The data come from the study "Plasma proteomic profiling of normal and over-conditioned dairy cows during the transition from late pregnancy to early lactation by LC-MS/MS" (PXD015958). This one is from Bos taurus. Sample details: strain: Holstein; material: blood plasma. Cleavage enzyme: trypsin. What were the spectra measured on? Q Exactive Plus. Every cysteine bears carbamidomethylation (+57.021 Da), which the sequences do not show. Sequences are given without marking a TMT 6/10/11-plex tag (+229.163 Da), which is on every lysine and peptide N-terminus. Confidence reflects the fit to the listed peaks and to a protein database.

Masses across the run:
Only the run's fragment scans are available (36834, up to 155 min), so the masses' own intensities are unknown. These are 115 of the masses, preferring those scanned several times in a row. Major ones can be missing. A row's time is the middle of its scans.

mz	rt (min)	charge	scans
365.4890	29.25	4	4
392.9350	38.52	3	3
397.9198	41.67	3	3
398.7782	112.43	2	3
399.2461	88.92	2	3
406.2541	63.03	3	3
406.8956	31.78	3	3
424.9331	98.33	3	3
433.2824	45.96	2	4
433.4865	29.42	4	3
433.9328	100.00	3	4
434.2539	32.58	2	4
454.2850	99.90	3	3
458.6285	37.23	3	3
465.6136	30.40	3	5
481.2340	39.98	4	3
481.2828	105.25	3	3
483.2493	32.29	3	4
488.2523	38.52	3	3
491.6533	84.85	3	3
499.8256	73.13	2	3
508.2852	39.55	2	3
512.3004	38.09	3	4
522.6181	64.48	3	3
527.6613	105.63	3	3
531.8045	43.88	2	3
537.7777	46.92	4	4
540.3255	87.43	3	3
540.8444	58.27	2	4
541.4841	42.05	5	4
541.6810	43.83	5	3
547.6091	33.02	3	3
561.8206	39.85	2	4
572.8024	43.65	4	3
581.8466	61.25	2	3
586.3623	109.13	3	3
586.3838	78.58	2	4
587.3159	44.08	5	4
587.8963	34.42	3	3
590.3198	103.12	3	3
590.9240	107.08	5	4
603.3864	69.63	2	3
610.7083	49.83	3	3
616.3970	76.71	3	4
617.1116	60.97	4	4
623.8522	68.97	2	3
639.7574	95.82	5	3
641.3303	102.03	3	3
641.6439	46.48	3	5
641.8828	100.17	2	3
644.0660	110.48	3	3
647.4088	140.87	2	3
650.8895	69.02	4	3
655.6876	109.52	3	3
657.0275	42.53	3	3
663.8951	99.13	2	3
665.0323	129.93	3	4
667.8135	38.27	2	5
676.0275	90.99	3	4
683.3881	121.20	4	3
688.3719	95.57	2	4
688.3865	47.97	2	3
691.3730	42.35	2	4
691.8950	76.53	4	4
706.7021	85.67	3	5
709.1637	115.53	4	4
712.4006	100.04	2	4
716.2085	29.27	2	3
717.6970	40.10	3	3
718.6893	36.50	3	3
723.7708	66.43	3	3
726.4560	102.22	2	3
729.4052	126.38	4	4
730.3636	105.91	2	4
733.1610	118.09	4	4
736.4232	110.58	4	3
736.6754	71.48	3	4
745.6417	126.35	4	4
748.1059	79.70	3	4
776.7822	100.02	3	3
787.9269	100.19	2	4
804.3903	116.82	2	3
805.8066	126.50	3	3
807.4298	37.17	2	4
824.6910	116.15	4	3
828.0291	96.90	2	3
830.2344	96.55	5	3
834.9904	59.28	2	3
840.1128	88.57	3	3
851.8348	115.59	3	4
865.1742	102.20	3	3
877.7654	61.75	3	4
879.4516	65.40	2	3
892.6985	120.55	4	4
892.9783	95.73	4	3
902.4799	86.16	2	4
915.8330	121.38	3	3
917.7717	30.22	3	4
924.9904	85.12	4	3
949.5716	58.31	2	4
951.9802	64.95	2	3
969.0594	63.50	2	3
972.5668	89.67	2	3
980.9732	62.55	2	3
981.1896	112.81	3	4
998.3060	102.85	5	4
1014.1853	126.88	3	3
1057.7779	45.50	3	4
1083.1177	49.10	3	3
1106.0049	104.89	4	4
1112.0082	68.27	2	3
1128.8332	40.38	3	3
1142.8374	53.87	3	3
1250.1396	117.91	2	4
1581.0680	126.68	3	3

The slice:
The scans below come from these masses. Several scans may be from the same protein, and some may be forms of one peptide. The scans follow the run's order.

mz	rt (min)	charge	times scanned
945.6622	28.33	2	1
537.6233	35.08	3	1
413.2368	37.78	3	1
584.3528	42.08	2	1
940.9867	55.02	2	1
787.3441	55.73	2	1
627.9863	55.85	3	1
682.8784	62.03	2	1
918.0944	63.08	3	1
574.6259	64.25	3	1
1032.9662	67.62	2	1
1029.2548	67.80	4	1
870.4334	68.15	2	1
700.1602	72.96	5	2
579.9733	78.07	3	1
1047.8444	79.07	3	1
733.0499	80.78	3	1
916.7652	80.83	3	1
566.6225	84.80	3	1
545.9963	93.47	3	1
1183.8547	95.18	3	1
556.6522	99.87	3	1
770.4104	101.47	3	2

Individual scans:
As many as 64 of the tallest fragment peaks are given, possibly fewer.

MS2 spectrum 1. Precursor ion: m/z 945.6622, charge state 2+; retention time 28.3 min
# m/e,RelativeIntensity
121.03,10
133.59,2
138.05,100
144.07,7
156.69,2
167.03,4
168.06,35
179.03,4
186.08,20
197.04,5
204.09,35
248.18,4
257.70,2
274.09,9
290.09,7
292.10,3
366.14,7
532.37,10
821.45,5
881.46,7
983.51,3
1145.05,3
Fragment assignments: no ion series assigned
Top hit: no reliable match

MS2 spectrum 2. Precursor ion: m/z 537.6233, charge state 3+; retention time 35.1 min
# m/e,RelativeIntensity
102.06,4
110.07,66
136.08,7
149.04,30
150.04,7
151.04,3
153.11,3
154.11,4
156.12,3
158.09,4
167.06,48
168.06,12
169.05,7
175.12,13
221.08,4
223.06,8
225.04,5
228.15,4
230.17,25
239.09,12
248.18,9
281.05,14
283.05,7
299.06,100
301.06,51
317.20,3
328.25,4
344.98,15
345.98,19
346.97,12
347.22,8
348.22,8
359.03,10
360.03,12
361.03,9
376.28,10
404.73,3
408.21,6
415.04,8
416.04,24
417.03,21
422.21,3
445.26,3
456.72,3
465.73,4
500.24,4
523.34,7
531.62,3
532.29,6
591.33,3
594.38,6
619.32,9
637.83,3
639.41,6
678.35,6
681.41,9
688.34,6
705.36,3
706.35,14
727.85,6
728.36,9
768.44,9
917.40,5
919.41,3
Fragment assignments: y1 376.28; y2 523.34; y3 594.38; y4 681.41; y5 768.44; b1 317.20; b2 445.26; b3 532.29; b4 619.32; b5 706.35; b6^2 422.21; b7^2 465.73; b5-H2O 688.34; b7-H2O^2 456.72; b8-H2O^2 500.24; a4 591.33; parent-H2O^3 531.62; imm(H) 110.07; intact tag 230.17
Top hit: SQSSSHSSAFK (99%)
Protein: Complement component C6 (C6, Q29RU4)

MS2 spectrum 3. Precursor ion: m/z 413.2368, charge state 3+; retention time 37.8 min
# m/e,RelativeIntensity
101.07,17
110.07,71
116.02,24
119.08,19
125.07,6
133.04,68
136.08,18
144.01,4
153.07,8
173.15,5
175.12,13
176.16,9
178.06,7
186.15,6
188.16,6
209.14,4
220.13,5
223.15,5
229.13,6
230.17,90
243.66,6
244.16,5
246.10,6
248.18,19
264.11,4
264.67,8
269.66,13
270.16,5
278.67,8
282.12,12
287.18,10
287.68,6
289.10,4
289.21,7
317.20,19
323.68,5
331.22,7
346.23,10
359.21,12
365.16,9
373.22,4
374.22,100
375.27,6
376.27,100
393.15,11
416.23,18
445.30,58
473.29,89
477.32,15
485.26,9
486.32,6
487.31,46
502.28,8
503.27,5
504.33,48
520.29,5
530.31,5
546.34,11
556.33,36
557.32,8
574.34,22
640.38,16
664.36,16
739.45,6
Fragment assignments: y1 376.27; y2 504.33; y3 664.36; b1 317.20; b2 374.22; b3 473.29; b4 574.34; y2-NH3 487.31; y2-NH3^2 244.16; b4-H2O 556.33; a1 289.21; a2 346.23; a3 445.30; a4 546.34; internal CQ 289.10; imm(Q) 101.07; imm(C(cam)) 133.04; intact tag 230.17
Top hit: SGVTCQK (99%)
Protein: Plasminogen (PLG, P06868)

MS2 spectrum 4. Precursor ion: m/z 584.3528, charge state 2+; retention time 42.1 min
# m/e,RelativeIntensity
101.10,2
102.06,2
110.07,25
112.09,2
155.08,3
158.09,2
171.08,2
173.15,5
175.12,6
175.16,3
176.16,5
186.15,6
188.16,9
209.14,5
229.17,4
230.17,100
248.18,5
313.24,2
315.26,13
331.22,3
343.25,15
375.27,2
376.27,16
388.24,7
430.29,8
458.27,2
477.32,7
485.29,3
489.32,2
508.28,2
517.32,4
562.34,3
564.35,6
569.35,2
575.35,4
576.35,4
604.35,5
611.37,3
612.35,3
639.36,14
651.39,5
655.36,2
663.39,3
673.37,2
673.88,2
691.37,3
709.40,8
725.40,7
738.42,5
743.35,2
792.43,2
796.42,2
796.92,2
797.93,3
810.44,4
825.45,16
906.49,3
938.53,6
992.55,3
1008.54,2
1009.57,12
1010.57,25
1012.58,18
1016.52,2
Fragment assignments: y1 376.27; y2 477.32; y3 564.35; y4 651.39; y5 738.42; y6 825.45; b1 343.25; b2 430.29; b3 517.32; b4 604.35; b5 691.37; b6 792.43; b5-H2O 673.37; a1 315.26; a3 489.32; a4 576.35; parent-H2O^2 575.35; intact tag 230.17
Top hit: LSSSSTK (99%)
Protein: Complement component C6 (C6, Q29RU4)

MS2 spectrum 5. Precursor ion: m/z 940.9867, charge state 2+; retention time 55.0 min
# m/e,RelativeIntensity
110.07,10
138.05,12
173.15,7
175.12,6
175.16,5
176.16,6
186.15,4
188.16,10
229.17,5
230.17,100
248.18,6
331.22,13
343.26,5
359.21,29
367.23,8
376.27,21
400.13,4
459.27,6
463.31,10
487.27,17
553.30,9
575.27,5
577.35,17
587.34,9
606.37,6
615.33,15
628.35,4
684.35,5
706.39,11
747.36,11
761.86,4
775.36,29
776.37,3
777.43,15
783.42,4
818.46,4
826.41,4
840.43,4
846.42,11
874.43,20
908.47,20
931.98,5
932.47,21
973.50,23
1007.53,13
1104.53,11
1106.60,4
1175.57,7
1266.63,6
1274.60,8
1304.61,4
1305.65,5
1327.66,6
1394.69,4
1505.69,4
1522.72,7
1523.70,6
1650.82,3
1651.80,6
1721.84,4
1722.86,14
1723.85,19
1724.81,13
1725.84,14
Fragment assignments: y1 376.27; y2 463.31; y3 577.35; y4 706.39; y5 777.43; y6 908.47; y7 1007.53; y8 1106.60; y9 1266.63; y10 1394.69; b1 359.21; b2 487.27; b3 615.33; b4 775.36; b5 874.43; b6 973.50; b7 1104.53; b8 1175.57; b9 1304.61; b11 1505.69; a1 331.22; a2 459.27; a3 587.34; a4 747.36; parent-H2O^2 931.98; parent-NH3^2 932.47; intact tag 230.17
Top hit: EQQCVVMAENSK (99%)
Protein: Plasminogen (PLG, P06868)

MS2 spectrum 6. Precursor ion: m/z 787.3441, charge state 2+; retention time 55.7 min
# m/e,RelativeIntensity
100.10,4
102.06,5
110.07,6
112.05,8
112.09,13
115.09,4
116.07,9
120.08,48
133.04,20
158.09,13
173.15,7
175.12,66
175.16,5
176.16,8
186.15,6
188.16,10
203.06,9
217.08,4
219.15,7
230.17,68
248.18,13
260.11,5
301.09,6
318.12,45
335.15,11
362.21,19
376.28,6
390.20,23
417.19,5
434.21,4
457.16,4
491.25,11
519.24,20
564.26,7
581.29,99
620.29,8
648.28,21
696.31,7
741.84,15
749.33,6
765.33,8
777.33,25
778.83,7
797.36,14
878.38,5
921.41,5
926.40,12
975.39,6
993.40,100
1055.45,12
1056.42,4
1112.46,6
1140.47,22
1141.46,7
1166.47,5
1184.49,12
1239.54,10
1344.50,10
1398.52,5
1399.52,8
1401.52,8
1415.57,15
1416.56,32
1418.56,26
Fragment assignments: y1 175.12; y2 335.15; y3 434.21; y4 581.29; y5 696.31; y6 797.36; y7 926.40; y8 1055.45; y9 1184.49; b1 390.20; b2 519.24; b3 648.28; b4 777.33; b5 878.38; b6 993.40; b7 1140.47; b8 1239.54; y1-NH3 158.09; y2-NH3 318.12; y3-NH3 417.19; y4-NH3 564.26; y9-H2O 1166.47; b6-H2O 975.39; a1 362.21; a2 491.25; a3 620.29; a4 749.33; parent-NH3^2 778.83; internal TD 217.08; internal VC 260.11; imm(E) 102.06; imm(R-NH3) 112.09; imm(F) 120.08; imm(C(cam)) 133.04; intact tag 230.17
Top hit: CEEETDFVCR (99%)
Protein: Plasminogen (PLG, P06868)

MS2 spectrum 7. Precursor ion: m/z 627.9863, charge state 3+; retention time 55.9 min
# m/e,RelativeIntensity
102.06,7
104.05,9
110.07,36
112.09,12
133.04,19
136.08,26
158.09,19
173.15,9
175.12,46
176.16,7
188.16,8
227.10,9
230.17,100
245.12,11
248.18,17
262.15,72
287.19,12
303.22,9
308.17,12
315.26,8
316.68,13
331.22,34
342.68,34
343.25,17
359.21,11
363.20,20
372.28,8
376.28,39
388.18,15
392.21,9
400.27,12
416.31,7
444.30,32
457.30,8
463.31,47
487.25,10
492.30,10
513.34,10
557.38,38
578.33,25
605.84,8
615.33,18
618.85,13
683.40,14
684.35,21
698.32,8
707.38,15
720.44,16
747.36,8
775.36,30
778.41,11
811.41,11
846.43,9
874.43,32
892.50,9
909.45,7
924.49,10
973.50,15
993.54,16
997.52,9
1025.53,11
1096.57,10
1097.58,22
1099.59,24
Compared with scan 5, this peptide measures about 0.98 Da heavier. Recurring here: scan 5's b1, b3, b4, b5, b6, y1 and y2. Shifted by that mass: scan 5's y3 to 578.33, y4 to 707.38, y5 to 778.41, y6 to 909.45.
Fragment assignments: y1 376.28; y2 463.31; y3 578.33; y4 707.38; y5 778.41; y6 909.45; b1 359.21; b3 615.33; b4 775.36; b5 874.43; b6 973.50; a1 331.22; a4 747.36; a5 846.43; imm(E) 102.06; imm(M) 104.05; imm(C(cam)) 133.04; intact tag 230.17
Top hit: EQQCVVMAEN(+0.98)SK (99%)
Protein: Plasminogen (PLG, P06868)

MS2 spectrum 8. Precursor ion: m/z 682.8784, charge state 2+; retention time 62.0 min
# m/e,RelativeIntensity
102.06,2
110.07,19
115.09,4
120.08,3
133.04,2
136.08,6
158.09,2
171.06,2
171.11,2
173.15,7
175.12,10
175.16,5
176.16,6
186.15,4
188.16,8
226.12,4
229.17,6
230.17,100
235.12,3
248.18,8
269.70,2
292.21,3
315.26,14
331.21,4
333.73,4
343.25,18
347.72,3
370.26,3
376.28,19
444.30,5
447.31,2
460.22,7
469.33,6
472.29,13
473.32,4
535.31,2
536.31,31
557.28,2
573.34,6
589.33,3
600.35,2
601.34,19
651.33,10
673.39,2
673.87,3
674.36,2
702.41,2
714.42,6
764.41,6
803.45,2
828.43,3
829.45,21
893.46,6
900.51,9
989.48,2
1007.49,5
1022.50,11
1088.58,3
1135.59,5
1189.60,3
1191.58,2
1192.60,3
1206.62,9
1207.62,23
Fragment assignments: y1 376.28; y2 536.31; y3 651.33; y4 764.41; y5 893.46; y6 1022.50; b1 343.25; b2 472.29; b3 601.34; b4 714.42; b5 829.45; b6 989.48; a1 315.26; a2 444.30; a3 573.34; parent-H2O^2 673.87; parent-NH3^2 674.36; imm(E) 102.06; imm(C(cam)) 133.04; intact tag 230.17
Top hit: IEEIDCK (99%)
Protein: Complement component C6 (C6, Q29RU4)

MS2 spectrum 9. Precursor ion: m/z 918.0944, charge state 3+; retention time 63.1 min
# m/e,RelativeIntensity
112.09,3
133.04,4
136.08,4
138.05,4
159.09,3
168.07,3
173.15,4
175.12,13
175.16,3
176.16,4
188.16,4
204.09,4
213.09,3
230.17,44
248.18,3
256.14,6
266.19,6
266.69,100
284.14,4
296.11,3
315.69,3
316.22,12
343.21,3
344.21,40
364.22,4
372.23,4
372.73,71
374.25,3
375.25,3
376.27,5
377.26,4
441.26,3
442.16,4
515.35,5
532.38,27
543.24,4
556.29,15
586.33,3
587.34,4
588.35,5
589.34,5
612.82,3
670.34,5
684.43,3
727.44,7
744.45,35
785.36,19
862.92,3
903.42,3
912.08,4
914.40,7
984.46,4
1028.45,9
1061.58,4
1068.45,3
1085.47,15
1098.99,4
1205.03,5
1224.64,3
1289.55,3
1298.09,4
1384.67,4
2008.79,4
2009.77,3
Fragment assignments: y1 175.12; y2 532.38; y2^2 266.69; y4 744.45; y4^2 372.73; y7 1061.58; y8 1224.64; y8^2 612.82; y9 1384.67; y12^2 862.92; y14^2 984.46; y16^2 1098.99; y18^2 1205.03; b1 344.21; b2 441.26; b3 556.29; b4 670.34; b5 785.36; b6 914.40; b7 1028.45; b8 1085.47; y2-NH3 515.35; y3-NH3^2 315.69; y4-NH3^2 364.22; b8-NH3 1068.45; a1 316.22; parent-H2O^3 912.08; internal PD 213.09; internal PW-CO 256.14; internal PW 284.14; imm(R-NH3) 112.09; imm(C(cam)) 133.04; imm(Y) 136.08; imm(W) 159.09; intact tag 230.17
Top hit: NPDNDENGPWCYTTDPDKR (99%)
Protein: Plasminogen (PLG, P06868)

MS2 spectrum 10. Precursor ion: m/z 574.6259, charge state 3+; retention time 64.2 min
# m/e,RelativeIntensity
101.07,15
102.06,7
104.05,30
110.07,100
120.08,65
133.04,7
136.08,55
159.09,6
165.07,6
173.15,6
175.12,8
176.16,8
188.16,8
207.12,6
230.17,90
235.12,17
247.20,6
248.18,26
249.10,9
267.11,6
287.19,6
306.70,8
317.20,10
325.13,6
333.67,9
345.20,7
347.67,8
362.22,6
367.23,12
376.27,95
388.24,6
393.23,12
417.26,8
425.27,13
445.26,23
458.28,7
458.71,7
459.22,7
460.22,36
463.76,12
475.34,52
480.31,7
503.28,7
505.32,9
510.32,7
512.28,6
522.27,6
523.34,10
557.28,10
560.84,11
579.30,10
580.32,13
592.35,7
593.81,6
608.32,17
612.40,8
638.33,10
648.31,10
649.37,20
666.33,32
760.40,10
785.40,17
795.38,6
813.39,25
Fragment assignments: y1 376.27; y2 505.32; y3 592.35; y4 649.37; b1 393.23; b2 522.27; b3 579.30; b4 666.33; b5 813.39; y5-NH3 760.40; b4-H2O 648.31; a4 638.33; a5 785.40; imm(Q) 101.07; imm(E) 102.06; imm(M) 104.05; imm(F) 120.08; imm(Y) 136.08; intact tag 230.17
Top hit: YEGSFMQGSEK picked at isotope +1 (99%)
Protein: Complement component C6 (C6, Q29RU4)

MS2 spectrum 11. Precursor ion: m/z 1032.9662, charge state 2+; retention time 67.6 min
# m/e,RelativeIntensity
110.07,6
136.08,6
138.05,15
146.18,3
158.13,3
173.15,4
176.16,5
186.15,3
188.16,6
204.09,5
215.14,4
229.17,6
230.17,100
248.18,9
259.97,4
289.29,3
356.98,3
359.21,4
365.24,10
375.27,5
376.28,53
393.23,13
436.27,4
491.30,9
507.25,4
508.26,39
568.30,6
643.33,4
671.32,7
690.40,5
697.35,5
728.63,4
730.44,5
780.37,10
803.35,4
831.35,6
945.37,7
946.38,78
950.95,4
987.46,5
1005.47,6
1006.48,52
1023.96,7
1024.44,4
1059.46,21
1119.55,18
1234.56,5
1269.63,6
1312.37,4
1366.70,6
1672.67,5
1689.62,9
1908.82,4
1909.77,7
Fragment assignments: y1 376.28; y2 491.30; y4 780.37; y6 1006.48; y7 1119.55; b1 393.23; b2 508.26; b3 671.32; b4 831.35; b5 946.38; b6 1059.46; a1 365.24; a3 643.33; parent-H2O^2 1023.96; parent-NH3^2 1024.44; imm(Y) 136.08; intact tag 230.17
Top hit: YDYCDIPECEDK (99%)
Protein: Plasminogen (PLG, P06868)

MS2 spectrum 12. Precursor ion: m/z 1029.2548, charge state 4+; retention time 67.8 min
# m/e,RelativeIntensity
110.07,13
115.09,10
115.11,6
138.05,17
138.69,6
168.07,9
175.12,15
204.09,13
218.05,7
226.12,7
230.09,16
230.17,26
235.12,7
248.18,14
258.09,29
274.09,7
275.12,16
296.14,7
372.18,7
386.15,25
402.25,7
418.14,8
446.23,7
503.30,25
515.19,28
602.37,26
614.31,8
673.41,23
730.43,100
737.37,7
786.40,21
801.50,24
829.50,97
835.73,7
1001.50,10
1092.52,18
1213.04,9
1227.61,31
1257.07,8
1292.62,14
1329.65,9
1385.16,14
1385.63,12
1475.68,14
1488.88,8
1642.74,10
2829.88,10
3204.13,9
Fragment assignments: y1 175.12; y7 786.40; y9 1001.50; y11 1227.61; y11^2 614.31; y19^2 1092.52; y24^2 1385.16; b2 402.25; b3 503.30; b4 602.37; b5 673.41; b6 730.43; b7 829.50; a7 801.50; internal PQ 226.12; internal PC-CO 230.09; internal PH 235.12; internal PC 258.09; internal PHH 372.18; internal PCQ 386.15; internal CQE 418.14; internal PCQE 515.19; imm(H) 110.07; intact tag 230.17
Top hit: ATTVAGVPCQEWAAQEPHHHSIFTPETNPQSGLER picked at isotope +2 (80%); or something unlisted (20%)
Protein: a variant or close relative of Plasminogen (PLG, P06868), if the peptide is right

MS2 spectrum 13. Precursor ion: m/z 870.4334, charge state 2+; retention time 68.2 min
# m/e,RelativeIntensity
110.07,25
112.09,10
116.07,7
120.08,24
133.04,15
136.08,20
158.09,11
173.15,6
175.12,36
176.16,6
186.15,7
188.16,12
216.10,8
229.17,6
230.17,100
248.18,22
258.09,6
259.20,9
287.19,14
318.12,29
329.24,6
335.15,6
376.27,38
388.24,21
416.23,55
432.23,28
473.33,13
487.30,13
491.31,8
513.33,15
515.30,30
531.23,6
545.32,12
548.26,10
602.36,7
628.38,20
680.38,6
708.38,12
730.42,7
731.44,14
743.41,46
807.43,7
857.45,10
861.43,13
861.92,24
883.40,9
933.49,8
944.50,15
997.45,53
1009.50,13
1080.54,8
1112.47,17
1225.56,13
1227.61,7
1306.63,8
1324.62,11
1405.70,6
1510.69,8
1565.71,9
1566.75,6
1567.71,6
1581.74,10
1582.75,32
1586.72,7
Fragment assignments: y1 175.12; y2 335.15; y5 548.26; y8 883.40; y9 997.45; y10 1112.47; y11 1225.56; y12 1324.62; b1 287.19; b2 416.23; b3 515.30; b4 628.38; b5 743.41; b6 857.45; b7 944.50; b11 1306.63; b12 1405.70; y1-NH3 158.09; y2-NH3 318.12; y5-NH3 531.23; a1 259.20; a2 388.24; a3 487.30; parent-H2O^2 861.43; parent-NH3^2 861.92; internal TGG 216.10; imm(R-NH3) 112.09; imm(F) 120.08; imm(C(cam)) 133.04; intact tag 230.17
Top hit: GEVLDNSFTGGVCR (99%)
Protein: Complement component C6 (C6, Q29RU4)

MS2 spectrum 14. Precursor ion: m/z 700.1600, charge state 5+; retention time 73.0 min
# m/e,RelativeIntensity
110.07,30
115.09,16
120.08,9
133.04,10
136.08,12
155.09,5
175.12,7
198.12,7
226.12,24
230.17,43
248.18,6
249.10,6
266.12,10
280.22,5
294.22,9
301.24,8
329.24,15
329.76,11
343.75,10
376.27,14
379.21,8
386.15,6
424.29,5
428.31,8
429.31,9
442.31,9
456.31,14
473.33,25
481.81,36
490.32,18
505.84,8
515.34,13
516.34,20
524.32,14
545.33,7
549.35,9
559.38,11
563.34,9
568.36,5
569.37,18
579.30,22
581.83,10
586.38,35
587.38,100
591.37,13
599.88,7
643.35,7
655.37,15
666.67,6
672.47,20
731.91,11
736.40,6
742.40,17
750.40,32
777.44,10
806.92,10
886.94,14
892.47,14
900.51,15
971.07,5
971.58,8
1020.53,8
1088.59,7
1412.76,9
Fragment assignments: y1 376.27; y2 473.33; y5^2 524.32; y6^2 581.83; y7^2 655.37; y9^2 742.40; y10^2 806.92; y11^2 886.94; y13^3 666.67; b1^2 294.22; b3^2 424.29; b4^2 481.81; b5^2 563.34; b6^2 643.35; b8^2 750.40; internal PQC 386.15; imm(F) 120.08; imm(C(cam)) 133.04; imm(Y) 136.08; intact tag 230.17
Top hit: KLFDYCDVPQCESSFDCGKPK (99%)
Protein: a variant or close relative of Plasminogen (PLG, P06868)

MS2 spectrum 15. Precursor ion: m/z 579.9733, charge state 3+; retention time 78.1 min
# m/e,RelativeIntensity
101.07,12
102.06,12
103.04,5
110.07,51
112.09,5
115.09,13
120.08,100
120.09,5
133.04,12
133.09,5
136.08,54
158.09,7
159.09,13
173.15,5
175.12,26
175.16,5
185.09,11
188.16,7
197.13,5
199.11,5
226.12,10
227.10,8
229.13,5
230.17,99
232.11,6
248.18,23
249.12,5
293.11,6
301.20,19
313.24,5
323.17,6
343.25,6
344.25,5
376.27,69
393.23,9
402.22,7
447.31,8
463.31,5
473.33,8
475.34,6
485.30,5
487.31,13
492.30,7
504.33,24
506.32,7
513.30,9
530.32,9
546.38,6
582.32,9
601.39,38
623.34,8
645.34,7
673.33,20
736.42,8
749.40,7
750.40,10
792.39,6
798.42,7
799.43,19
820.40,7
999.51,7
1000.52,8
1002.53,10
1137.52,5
Fragment assignments: y1 376.27; y2 504.33; y3 601.39; y3^2 301.20; b2 513.30; b3 673.33; b4 820.40; b7 1137.52; y2-NH3 487.31; a2 485.30; a3 645.34; imm(Q) 101.07; imm(F) 120.08; imm(C(cam)) 133.04; imm(W) 159.09; intact tag 230.17
Top hit: PWCFTTDPQK (99%)
Protein: Plasminogen (PLG, P06868)

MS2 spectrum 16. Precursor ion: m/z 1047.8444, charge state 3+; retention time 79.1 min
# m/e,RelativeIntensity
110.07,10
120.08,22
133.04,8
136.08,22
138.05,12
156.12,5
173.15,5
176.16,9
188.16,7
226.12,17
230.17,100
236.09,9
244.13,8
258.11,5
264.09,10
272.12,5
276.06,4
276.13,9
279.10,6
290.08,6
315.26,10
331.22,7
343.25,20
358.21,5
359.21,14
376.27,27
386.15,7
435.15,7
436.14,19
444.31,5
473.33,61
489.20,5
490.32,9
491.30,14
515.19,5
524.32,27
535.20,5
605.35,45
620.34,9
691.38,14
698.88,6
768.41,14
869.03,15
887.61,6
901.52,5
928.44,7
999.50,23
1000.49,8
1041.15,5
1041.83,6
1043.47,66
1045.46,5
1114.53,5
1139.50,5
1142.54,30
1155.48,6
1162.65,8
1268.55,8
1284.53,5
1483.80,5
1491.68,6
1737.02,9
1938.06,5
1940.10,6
Fragment assignments: y1 376.27; y2 473.33; y4 887.61; y4^2 444.31; y5^2 524.32; y6 1162.65; y8^2 698.88; y9 1483.80; y13^2 999.50; b1 343.25; b2 490.32; b3 605.35; b4 768.41; b5 928.44; b6 1043.47; b7 1142.54; a1 315.26; internal PQ 226.12; internal CD 276.06; internal DY 279.10; internal CE 290.08; internal PQC 386.15; internal PQCE 515.19; imm(F) 120.08; imm(C(cam)) 133.04; imm(Y) 136.08; intact tag 230.17
Top hit: LFDYCDVPQCESSFDCGKPK picked at isotope +2 (99%)
Protein: a variant or close relative of Plasminogen (PLG, P06868)

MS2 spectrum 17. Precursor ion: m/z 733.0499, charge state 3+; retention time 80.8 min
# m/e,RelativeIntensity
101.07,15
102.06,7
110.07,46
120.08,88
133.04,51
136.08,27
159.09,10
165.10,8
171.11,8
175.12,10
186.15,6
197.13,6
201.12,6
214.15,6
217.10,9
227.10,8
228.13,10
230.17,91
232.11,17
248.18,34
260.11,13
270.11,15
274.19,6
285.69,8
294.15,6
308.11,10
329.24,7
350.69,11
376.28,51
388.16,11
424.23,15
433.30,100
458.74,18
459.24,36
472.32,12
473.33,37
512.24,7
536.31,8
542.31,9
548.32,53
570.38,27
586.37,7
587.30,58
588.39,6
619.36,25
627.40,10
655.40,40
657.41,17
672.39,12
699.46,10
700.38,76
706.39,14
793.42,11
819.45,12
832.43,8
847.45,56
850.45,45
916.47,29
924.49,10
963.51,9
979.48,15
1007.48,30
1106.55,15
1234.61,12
Fragment assignments: y1 376.28; y2 433.30; y3 548.32; y4 619.36; y5 706.39; y6 793.42; y7 850.45; b3 459.24; b4 587.30; b5 700.38; b6 847.45; b7 1007.48; b8 1106.55; b9 1234.61; y7-H2O 832.43; a5 672.39; a6 819.45; a7 979.48; internal IG 171.11; internal VQ 228.13; internal CV-CO 232.11; internal CV 260.11; internal FC 308.11; internal CVQ 388.16; imm(Q) 101.07; imm(F) 120.08; imm(C(cam)) 133.04; intact tag 230.17
Top hit: GGDQLFCVQIGSSAN(+0.98)GK (99%)
Protein: Complement component C6 (C6, Q29RU4)

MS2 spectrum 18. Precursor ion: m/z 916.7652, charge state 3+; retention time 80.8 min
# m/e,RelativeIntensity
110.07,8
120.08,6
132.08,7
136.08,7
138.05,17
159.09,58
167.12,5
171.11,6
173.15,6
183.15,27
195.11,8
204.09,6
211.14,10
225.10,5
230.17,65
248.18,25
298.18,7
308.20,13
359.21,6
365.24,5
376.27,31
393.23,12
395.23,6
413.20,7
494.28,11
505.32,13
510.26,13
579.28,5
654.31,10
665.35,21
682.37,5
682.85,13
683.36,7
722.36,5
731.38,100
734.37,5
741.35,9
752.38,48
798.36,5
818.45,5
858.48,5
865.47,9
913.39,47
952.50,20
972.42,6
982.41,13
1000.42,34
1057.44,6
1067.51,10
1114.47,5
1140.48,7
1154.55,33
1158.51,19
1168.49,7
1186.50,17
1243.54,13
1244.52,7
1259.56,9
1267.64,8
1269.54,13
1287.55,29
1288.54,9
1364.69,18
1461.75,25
Fragment assignments: y1 376.27; y2 505.32; y3 665.35; y4 752.38; y5 865.47; y6 952.50; y7 1067.51; y8 1154.55; y9 1267.64; y10 1364.69; y10^2 682.85; y11 1461.75; y11^2 731.38; b1 393.23; b2 494.28; b3 654.31; b4 741.35; b5 798.36; b6 913.39; b7 1000.42; b8 1186.50; b9 1287.55; y4-H2O 734.37; y11-H2O^2 722.36; b7-H2O 982.41; b8-H2O 1168.49; b9-H2O 1269.54; a1 365.24; a8 1158.51; a9 1259.56; internal PP-CO 167.12; internal PI-CO 183.15; internal PP 195.11; internal PI 211.14; internal PIS 298.18; internal PPI 308.20; internal PPIS 395.23; internal PISD 413.20; internal PPISD 510.26; imm(Y) 136.08; imm(W) 159.09; intact tag 230.17
Top hit: YTCSGDSWTPPISDSLSCEK (99%)
Protein: Complement component C6 (C6, Q29RU4)

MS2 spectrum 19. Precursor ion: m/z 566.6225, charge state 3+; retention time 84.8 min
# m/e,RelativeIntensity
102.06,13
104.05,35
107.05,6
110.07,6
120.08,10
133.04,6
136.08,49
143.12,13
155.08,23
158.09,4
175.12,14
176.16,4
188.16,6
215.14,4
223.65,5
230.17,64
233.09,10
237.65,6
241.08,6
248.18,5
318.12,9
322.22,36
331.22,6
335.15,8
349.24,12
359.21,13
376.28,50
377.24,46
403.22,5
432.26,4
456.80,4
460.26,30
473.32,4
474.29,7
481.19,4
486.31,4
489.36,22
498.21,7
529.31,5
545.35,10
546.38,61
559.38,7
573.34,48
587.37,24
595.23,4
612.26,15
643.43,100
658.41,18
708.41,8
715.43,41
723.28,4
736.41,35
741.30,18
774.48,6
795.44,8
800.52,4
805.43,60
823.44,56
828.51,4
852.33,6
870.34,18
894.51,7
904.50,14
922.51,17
Fragment assignments: y1 175.12; y2 335.15; y3 498.21; y4 612.26; y5 741.30; y6 870.34; b1 377.24; b2 474.29; b3 587.37; b4 658.41; b5 715.43; b6 828.51; y1-NH3 158.09; y2-NH3 318.12; y3-NH3 481.19; y4-NH3 595.23; y5-H2O 723.28; y6-H2O 852.33; a1 349.24; a3 559.38; a6 800.52; imm(E) 102.06; imm(F) 120.08; imm(C(cam)) 133.04; imm(Y) 136.08; intact tag 230.17
Top hit: FPLAGLEENYCR (99%)
Protein: Plasminogen (PLG, P06868)
Likely co-fragmented peptide: ETLYSVMPGLK [z=3] - y1 376.28; b2 460.26; y2 489.36; y3 546.38; b3 573.34; y4 643.43; b4 736.41; y5 774.48; b5 823.44; b6 922.51

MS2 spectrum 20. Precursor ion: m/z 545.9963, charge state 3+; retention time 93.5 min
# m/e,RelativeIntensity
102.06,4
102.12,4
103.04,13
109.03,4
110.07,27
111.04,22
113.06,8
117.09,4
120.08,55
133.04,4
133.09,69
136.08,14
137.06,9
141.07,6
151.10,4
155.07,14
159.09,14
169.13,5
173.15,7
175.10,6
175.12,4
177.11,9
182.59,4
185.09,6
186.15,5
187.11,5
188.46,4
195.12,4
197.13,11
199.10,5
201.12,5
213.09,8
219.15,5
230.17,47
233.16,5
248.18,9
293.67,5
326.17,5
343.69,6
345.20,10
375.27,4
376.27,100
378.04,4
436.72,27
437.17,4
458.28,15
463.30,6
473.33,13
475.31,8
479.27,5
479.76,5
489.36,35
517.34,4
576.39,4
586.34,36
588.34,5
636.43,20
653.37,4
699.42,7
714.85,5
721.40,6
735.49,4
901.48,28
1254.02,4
Fragment assignments: y1 376.27; y2 489.36; y3 636.43; y4 735.49; b1 345.20; b2 458.28; b3 586.34; b4 699.42; b6 901.48; imm(F) 120.08; intact tag 230.17
Top hit: DLQLSDVFLK (99%)
Protein: Complement component C6 (C6, Q29RU4)

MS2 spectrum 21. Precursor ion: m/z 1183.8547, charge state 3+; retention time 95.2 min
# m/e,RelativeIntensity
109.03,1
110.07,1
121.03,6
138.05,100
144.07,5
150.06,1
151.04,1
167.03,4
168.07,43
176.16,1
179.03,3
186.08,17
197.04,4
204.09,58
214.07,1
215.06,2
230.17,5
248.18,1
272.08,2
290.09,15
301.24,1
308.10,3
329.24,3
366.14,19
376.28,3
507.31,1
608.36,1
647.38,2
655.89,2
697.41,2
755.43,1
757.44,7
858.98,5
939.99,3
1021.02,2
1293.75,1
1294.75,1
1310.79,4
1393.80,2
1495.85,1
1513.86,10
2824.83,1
Fragment assignments: y1 376.28; y2 507.31; y3 608.36; y4 755.43; b1 329.24; a1 301.24; ox HexNAc fragment 138.05; ox HexNAc fragment 144.07; ox HexNAc-2H2O 168.07; ox HexNAc-H2O 186.08; ox HexNAc 204.09; ox NeuGc-H2O 290.09; ox NeuGc 308.10; ox HexHexNAc 366.14; Y0^2 655.89; Y1^2 757.44; Y2^2 858.98; Y3^2 939.99; Y4^2 1021.02; Y0 1310.79; Y1 1513.86; intact tag 230.17
Top hit: VLN(+2236.76)FTMK picked at isotope +2 (90%)
Protein: Complement component C6 (C6, Q29RU4)

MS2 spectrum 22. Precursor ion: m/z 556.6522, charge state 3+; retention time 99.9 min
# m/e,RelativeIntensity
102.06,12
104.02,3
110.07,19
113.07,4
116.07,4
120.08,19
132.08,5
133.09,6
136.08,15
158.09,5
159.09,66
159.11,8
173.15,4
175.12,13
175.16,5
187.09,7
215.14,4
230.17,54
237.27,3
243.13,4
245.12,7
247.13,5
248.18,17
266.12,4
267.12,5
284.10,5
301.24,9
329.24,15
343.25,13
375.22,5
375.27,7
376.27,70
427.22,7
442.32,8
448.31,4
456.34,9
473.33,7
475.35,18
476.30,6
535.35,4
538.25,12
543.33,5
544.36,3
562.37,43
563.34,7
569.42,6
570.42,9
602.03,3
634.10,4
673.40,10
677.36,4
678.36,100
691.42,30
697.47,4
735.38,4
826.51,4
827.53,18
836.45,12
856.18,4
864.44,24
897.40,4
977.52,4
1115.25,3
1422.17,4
Fragment assignments: y1 376.27; y2 475.35; y3 562.37; y4 691.42; b1 329.24; b2 476.30; b3 563.34; b4 678.36; b5 864.44; b6 977.52; y3-H2O 544.36; y4-H2O 673.40; a1 301.24; a2 448.31; a5 836.45; internal LE-CO 215.14; internal LE 243.13; imm(E) 102.06; imm(F) 120.08; imm(W) 159.09; intact tag 230.17
Top hit: VFSDWLESVK (99%)
Protein: Complement component C6 (C6, Q29RU4)

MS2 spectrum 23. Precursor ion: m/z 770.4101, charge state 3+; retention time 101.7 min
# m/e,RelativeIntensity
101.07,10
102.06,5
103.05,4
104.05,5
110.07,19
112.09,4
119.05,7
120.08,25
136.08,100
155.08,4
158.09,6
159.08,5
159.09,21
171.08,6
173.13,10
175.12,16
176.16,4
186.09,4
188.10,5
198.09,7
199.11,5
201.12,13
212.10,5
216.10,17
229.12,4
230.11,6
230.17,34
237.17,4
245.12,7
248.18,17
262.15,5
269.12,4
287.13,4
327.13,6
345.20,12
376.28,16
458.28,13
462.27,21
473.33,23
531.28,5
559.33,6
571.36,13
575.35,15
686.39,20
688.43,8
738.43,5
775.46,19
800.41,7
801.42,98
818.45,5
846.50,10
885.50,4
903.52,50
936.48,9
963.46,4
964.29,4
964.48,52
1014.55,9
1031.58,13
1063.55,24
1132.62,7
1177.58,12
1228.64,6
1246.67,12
Fragment assignments: y1 175.12; y2 262.15; y4 462.27; y5 575.35; y6 688.43; y7 775.46; y8 846.50; y9 903.52; y10 1031.58; y11 1132.62; y12 1246.67; b1 345.20; b2 458.28; b3 571.36; b4 686.39; b5 801.42; b6 964.48; b7 1063.55; b8 1177.58; y1-NH3 158.09; y2-NH3 245.12; y9-H2O 885.50; y10-NH3 1014.55; a6 936.48; internal SL-CO 173.13; internal QG 186.09; internal NT-CO 188.10; internal NT-H2O 198.09; internal SL 201.12; internal TQ-H2O 212.10; internal NT 216.10; internal LD 229.12; internal TQ 230.11; internal TQG-H2O 269.12; internal TQG 287.13; imm(Q) 101.07; imm(R-NH3) 112.09; imm(Y) 136.08; intact tag 230.17
Top hit: DLLDDYVNTQGASLLSLSR (99%)
Protein: Plasminogen (PLG, P06868)

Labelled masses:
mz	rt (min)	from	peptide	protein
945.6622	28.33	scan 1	not assigned	-
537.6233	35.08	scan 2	SQSSSHSSAFK	C6
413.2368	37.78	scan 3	SGVTCQK	PLG
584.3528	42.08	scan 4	LSSSSTK	C6
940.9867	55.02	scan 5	EQQCVVMAENSK	PLG
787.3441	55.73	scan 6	CEEETDFVCR	PLG
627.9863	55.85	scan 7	EQQCVVMAEN(+0.98)SK	PLG
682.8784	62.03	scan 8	IEEIDCK	C6
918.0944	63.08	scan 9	NPDNDENGPWCYTTDPDKR	PLG
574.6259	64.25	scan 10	YEGSFMQGSEK picked at isotope +1	C6
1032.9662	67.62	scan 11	YDYCDIPECEDK	PLG
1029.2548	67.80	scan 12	ATTVAGVPCQEWAAQEPHHHSIFTPETNPQSGLER picked at isotope +2 (uncertain)	a variant or close relative of PLG, if the peptide is right
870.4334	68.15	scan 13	GEVLDNSFTGGVCR	C6
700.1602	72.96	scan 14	KLFDYCDVPQCESSFDCGKPK	a variant or close relative of PLG
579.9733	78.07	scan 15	PWCFTTDPQK	PLG
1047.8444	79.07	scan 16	LFDYCDVPQCESSFDCGKPK picked at isotope +2	a variant or close relative of PLG
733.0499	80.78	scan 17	GGDQLFCVQIGSSAN(+0.98)GK	C6
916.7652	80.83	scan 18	YTCSGDSWTPPISDSLSCEK	C6
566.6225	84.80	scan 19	FPLAGLEENYCR	PLG
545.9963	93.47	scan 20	DLQLSDVFLK	C6
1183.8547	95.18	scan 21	VLN(+2236.76)FTMK picked at isotope +2	C6
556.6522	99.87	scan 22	VFSDWLESVK	C6
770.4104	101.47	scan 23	DLLDDYVNTQGASLLSLSR	PLG

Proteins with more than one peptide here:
- Scans 2, 4, 8, 10, 13, 17, 18, 20, 21 and 22: 10 peptides of Complement component C6 (C6, Q29RU4). These scans cover residues 135-141, 206-219, 290-300, 322-328, 331-340, 429-439, 468-477, 744-763, 852-858 and 891-907 of its 932 residues.
- Scans 3, 5, 6, 7, 9, 11, 14, 15, 16, 19 and 23: 10 peptides of Plasminogen (PLG, P06868) or of its close relatives. Scan 12 may belong here too.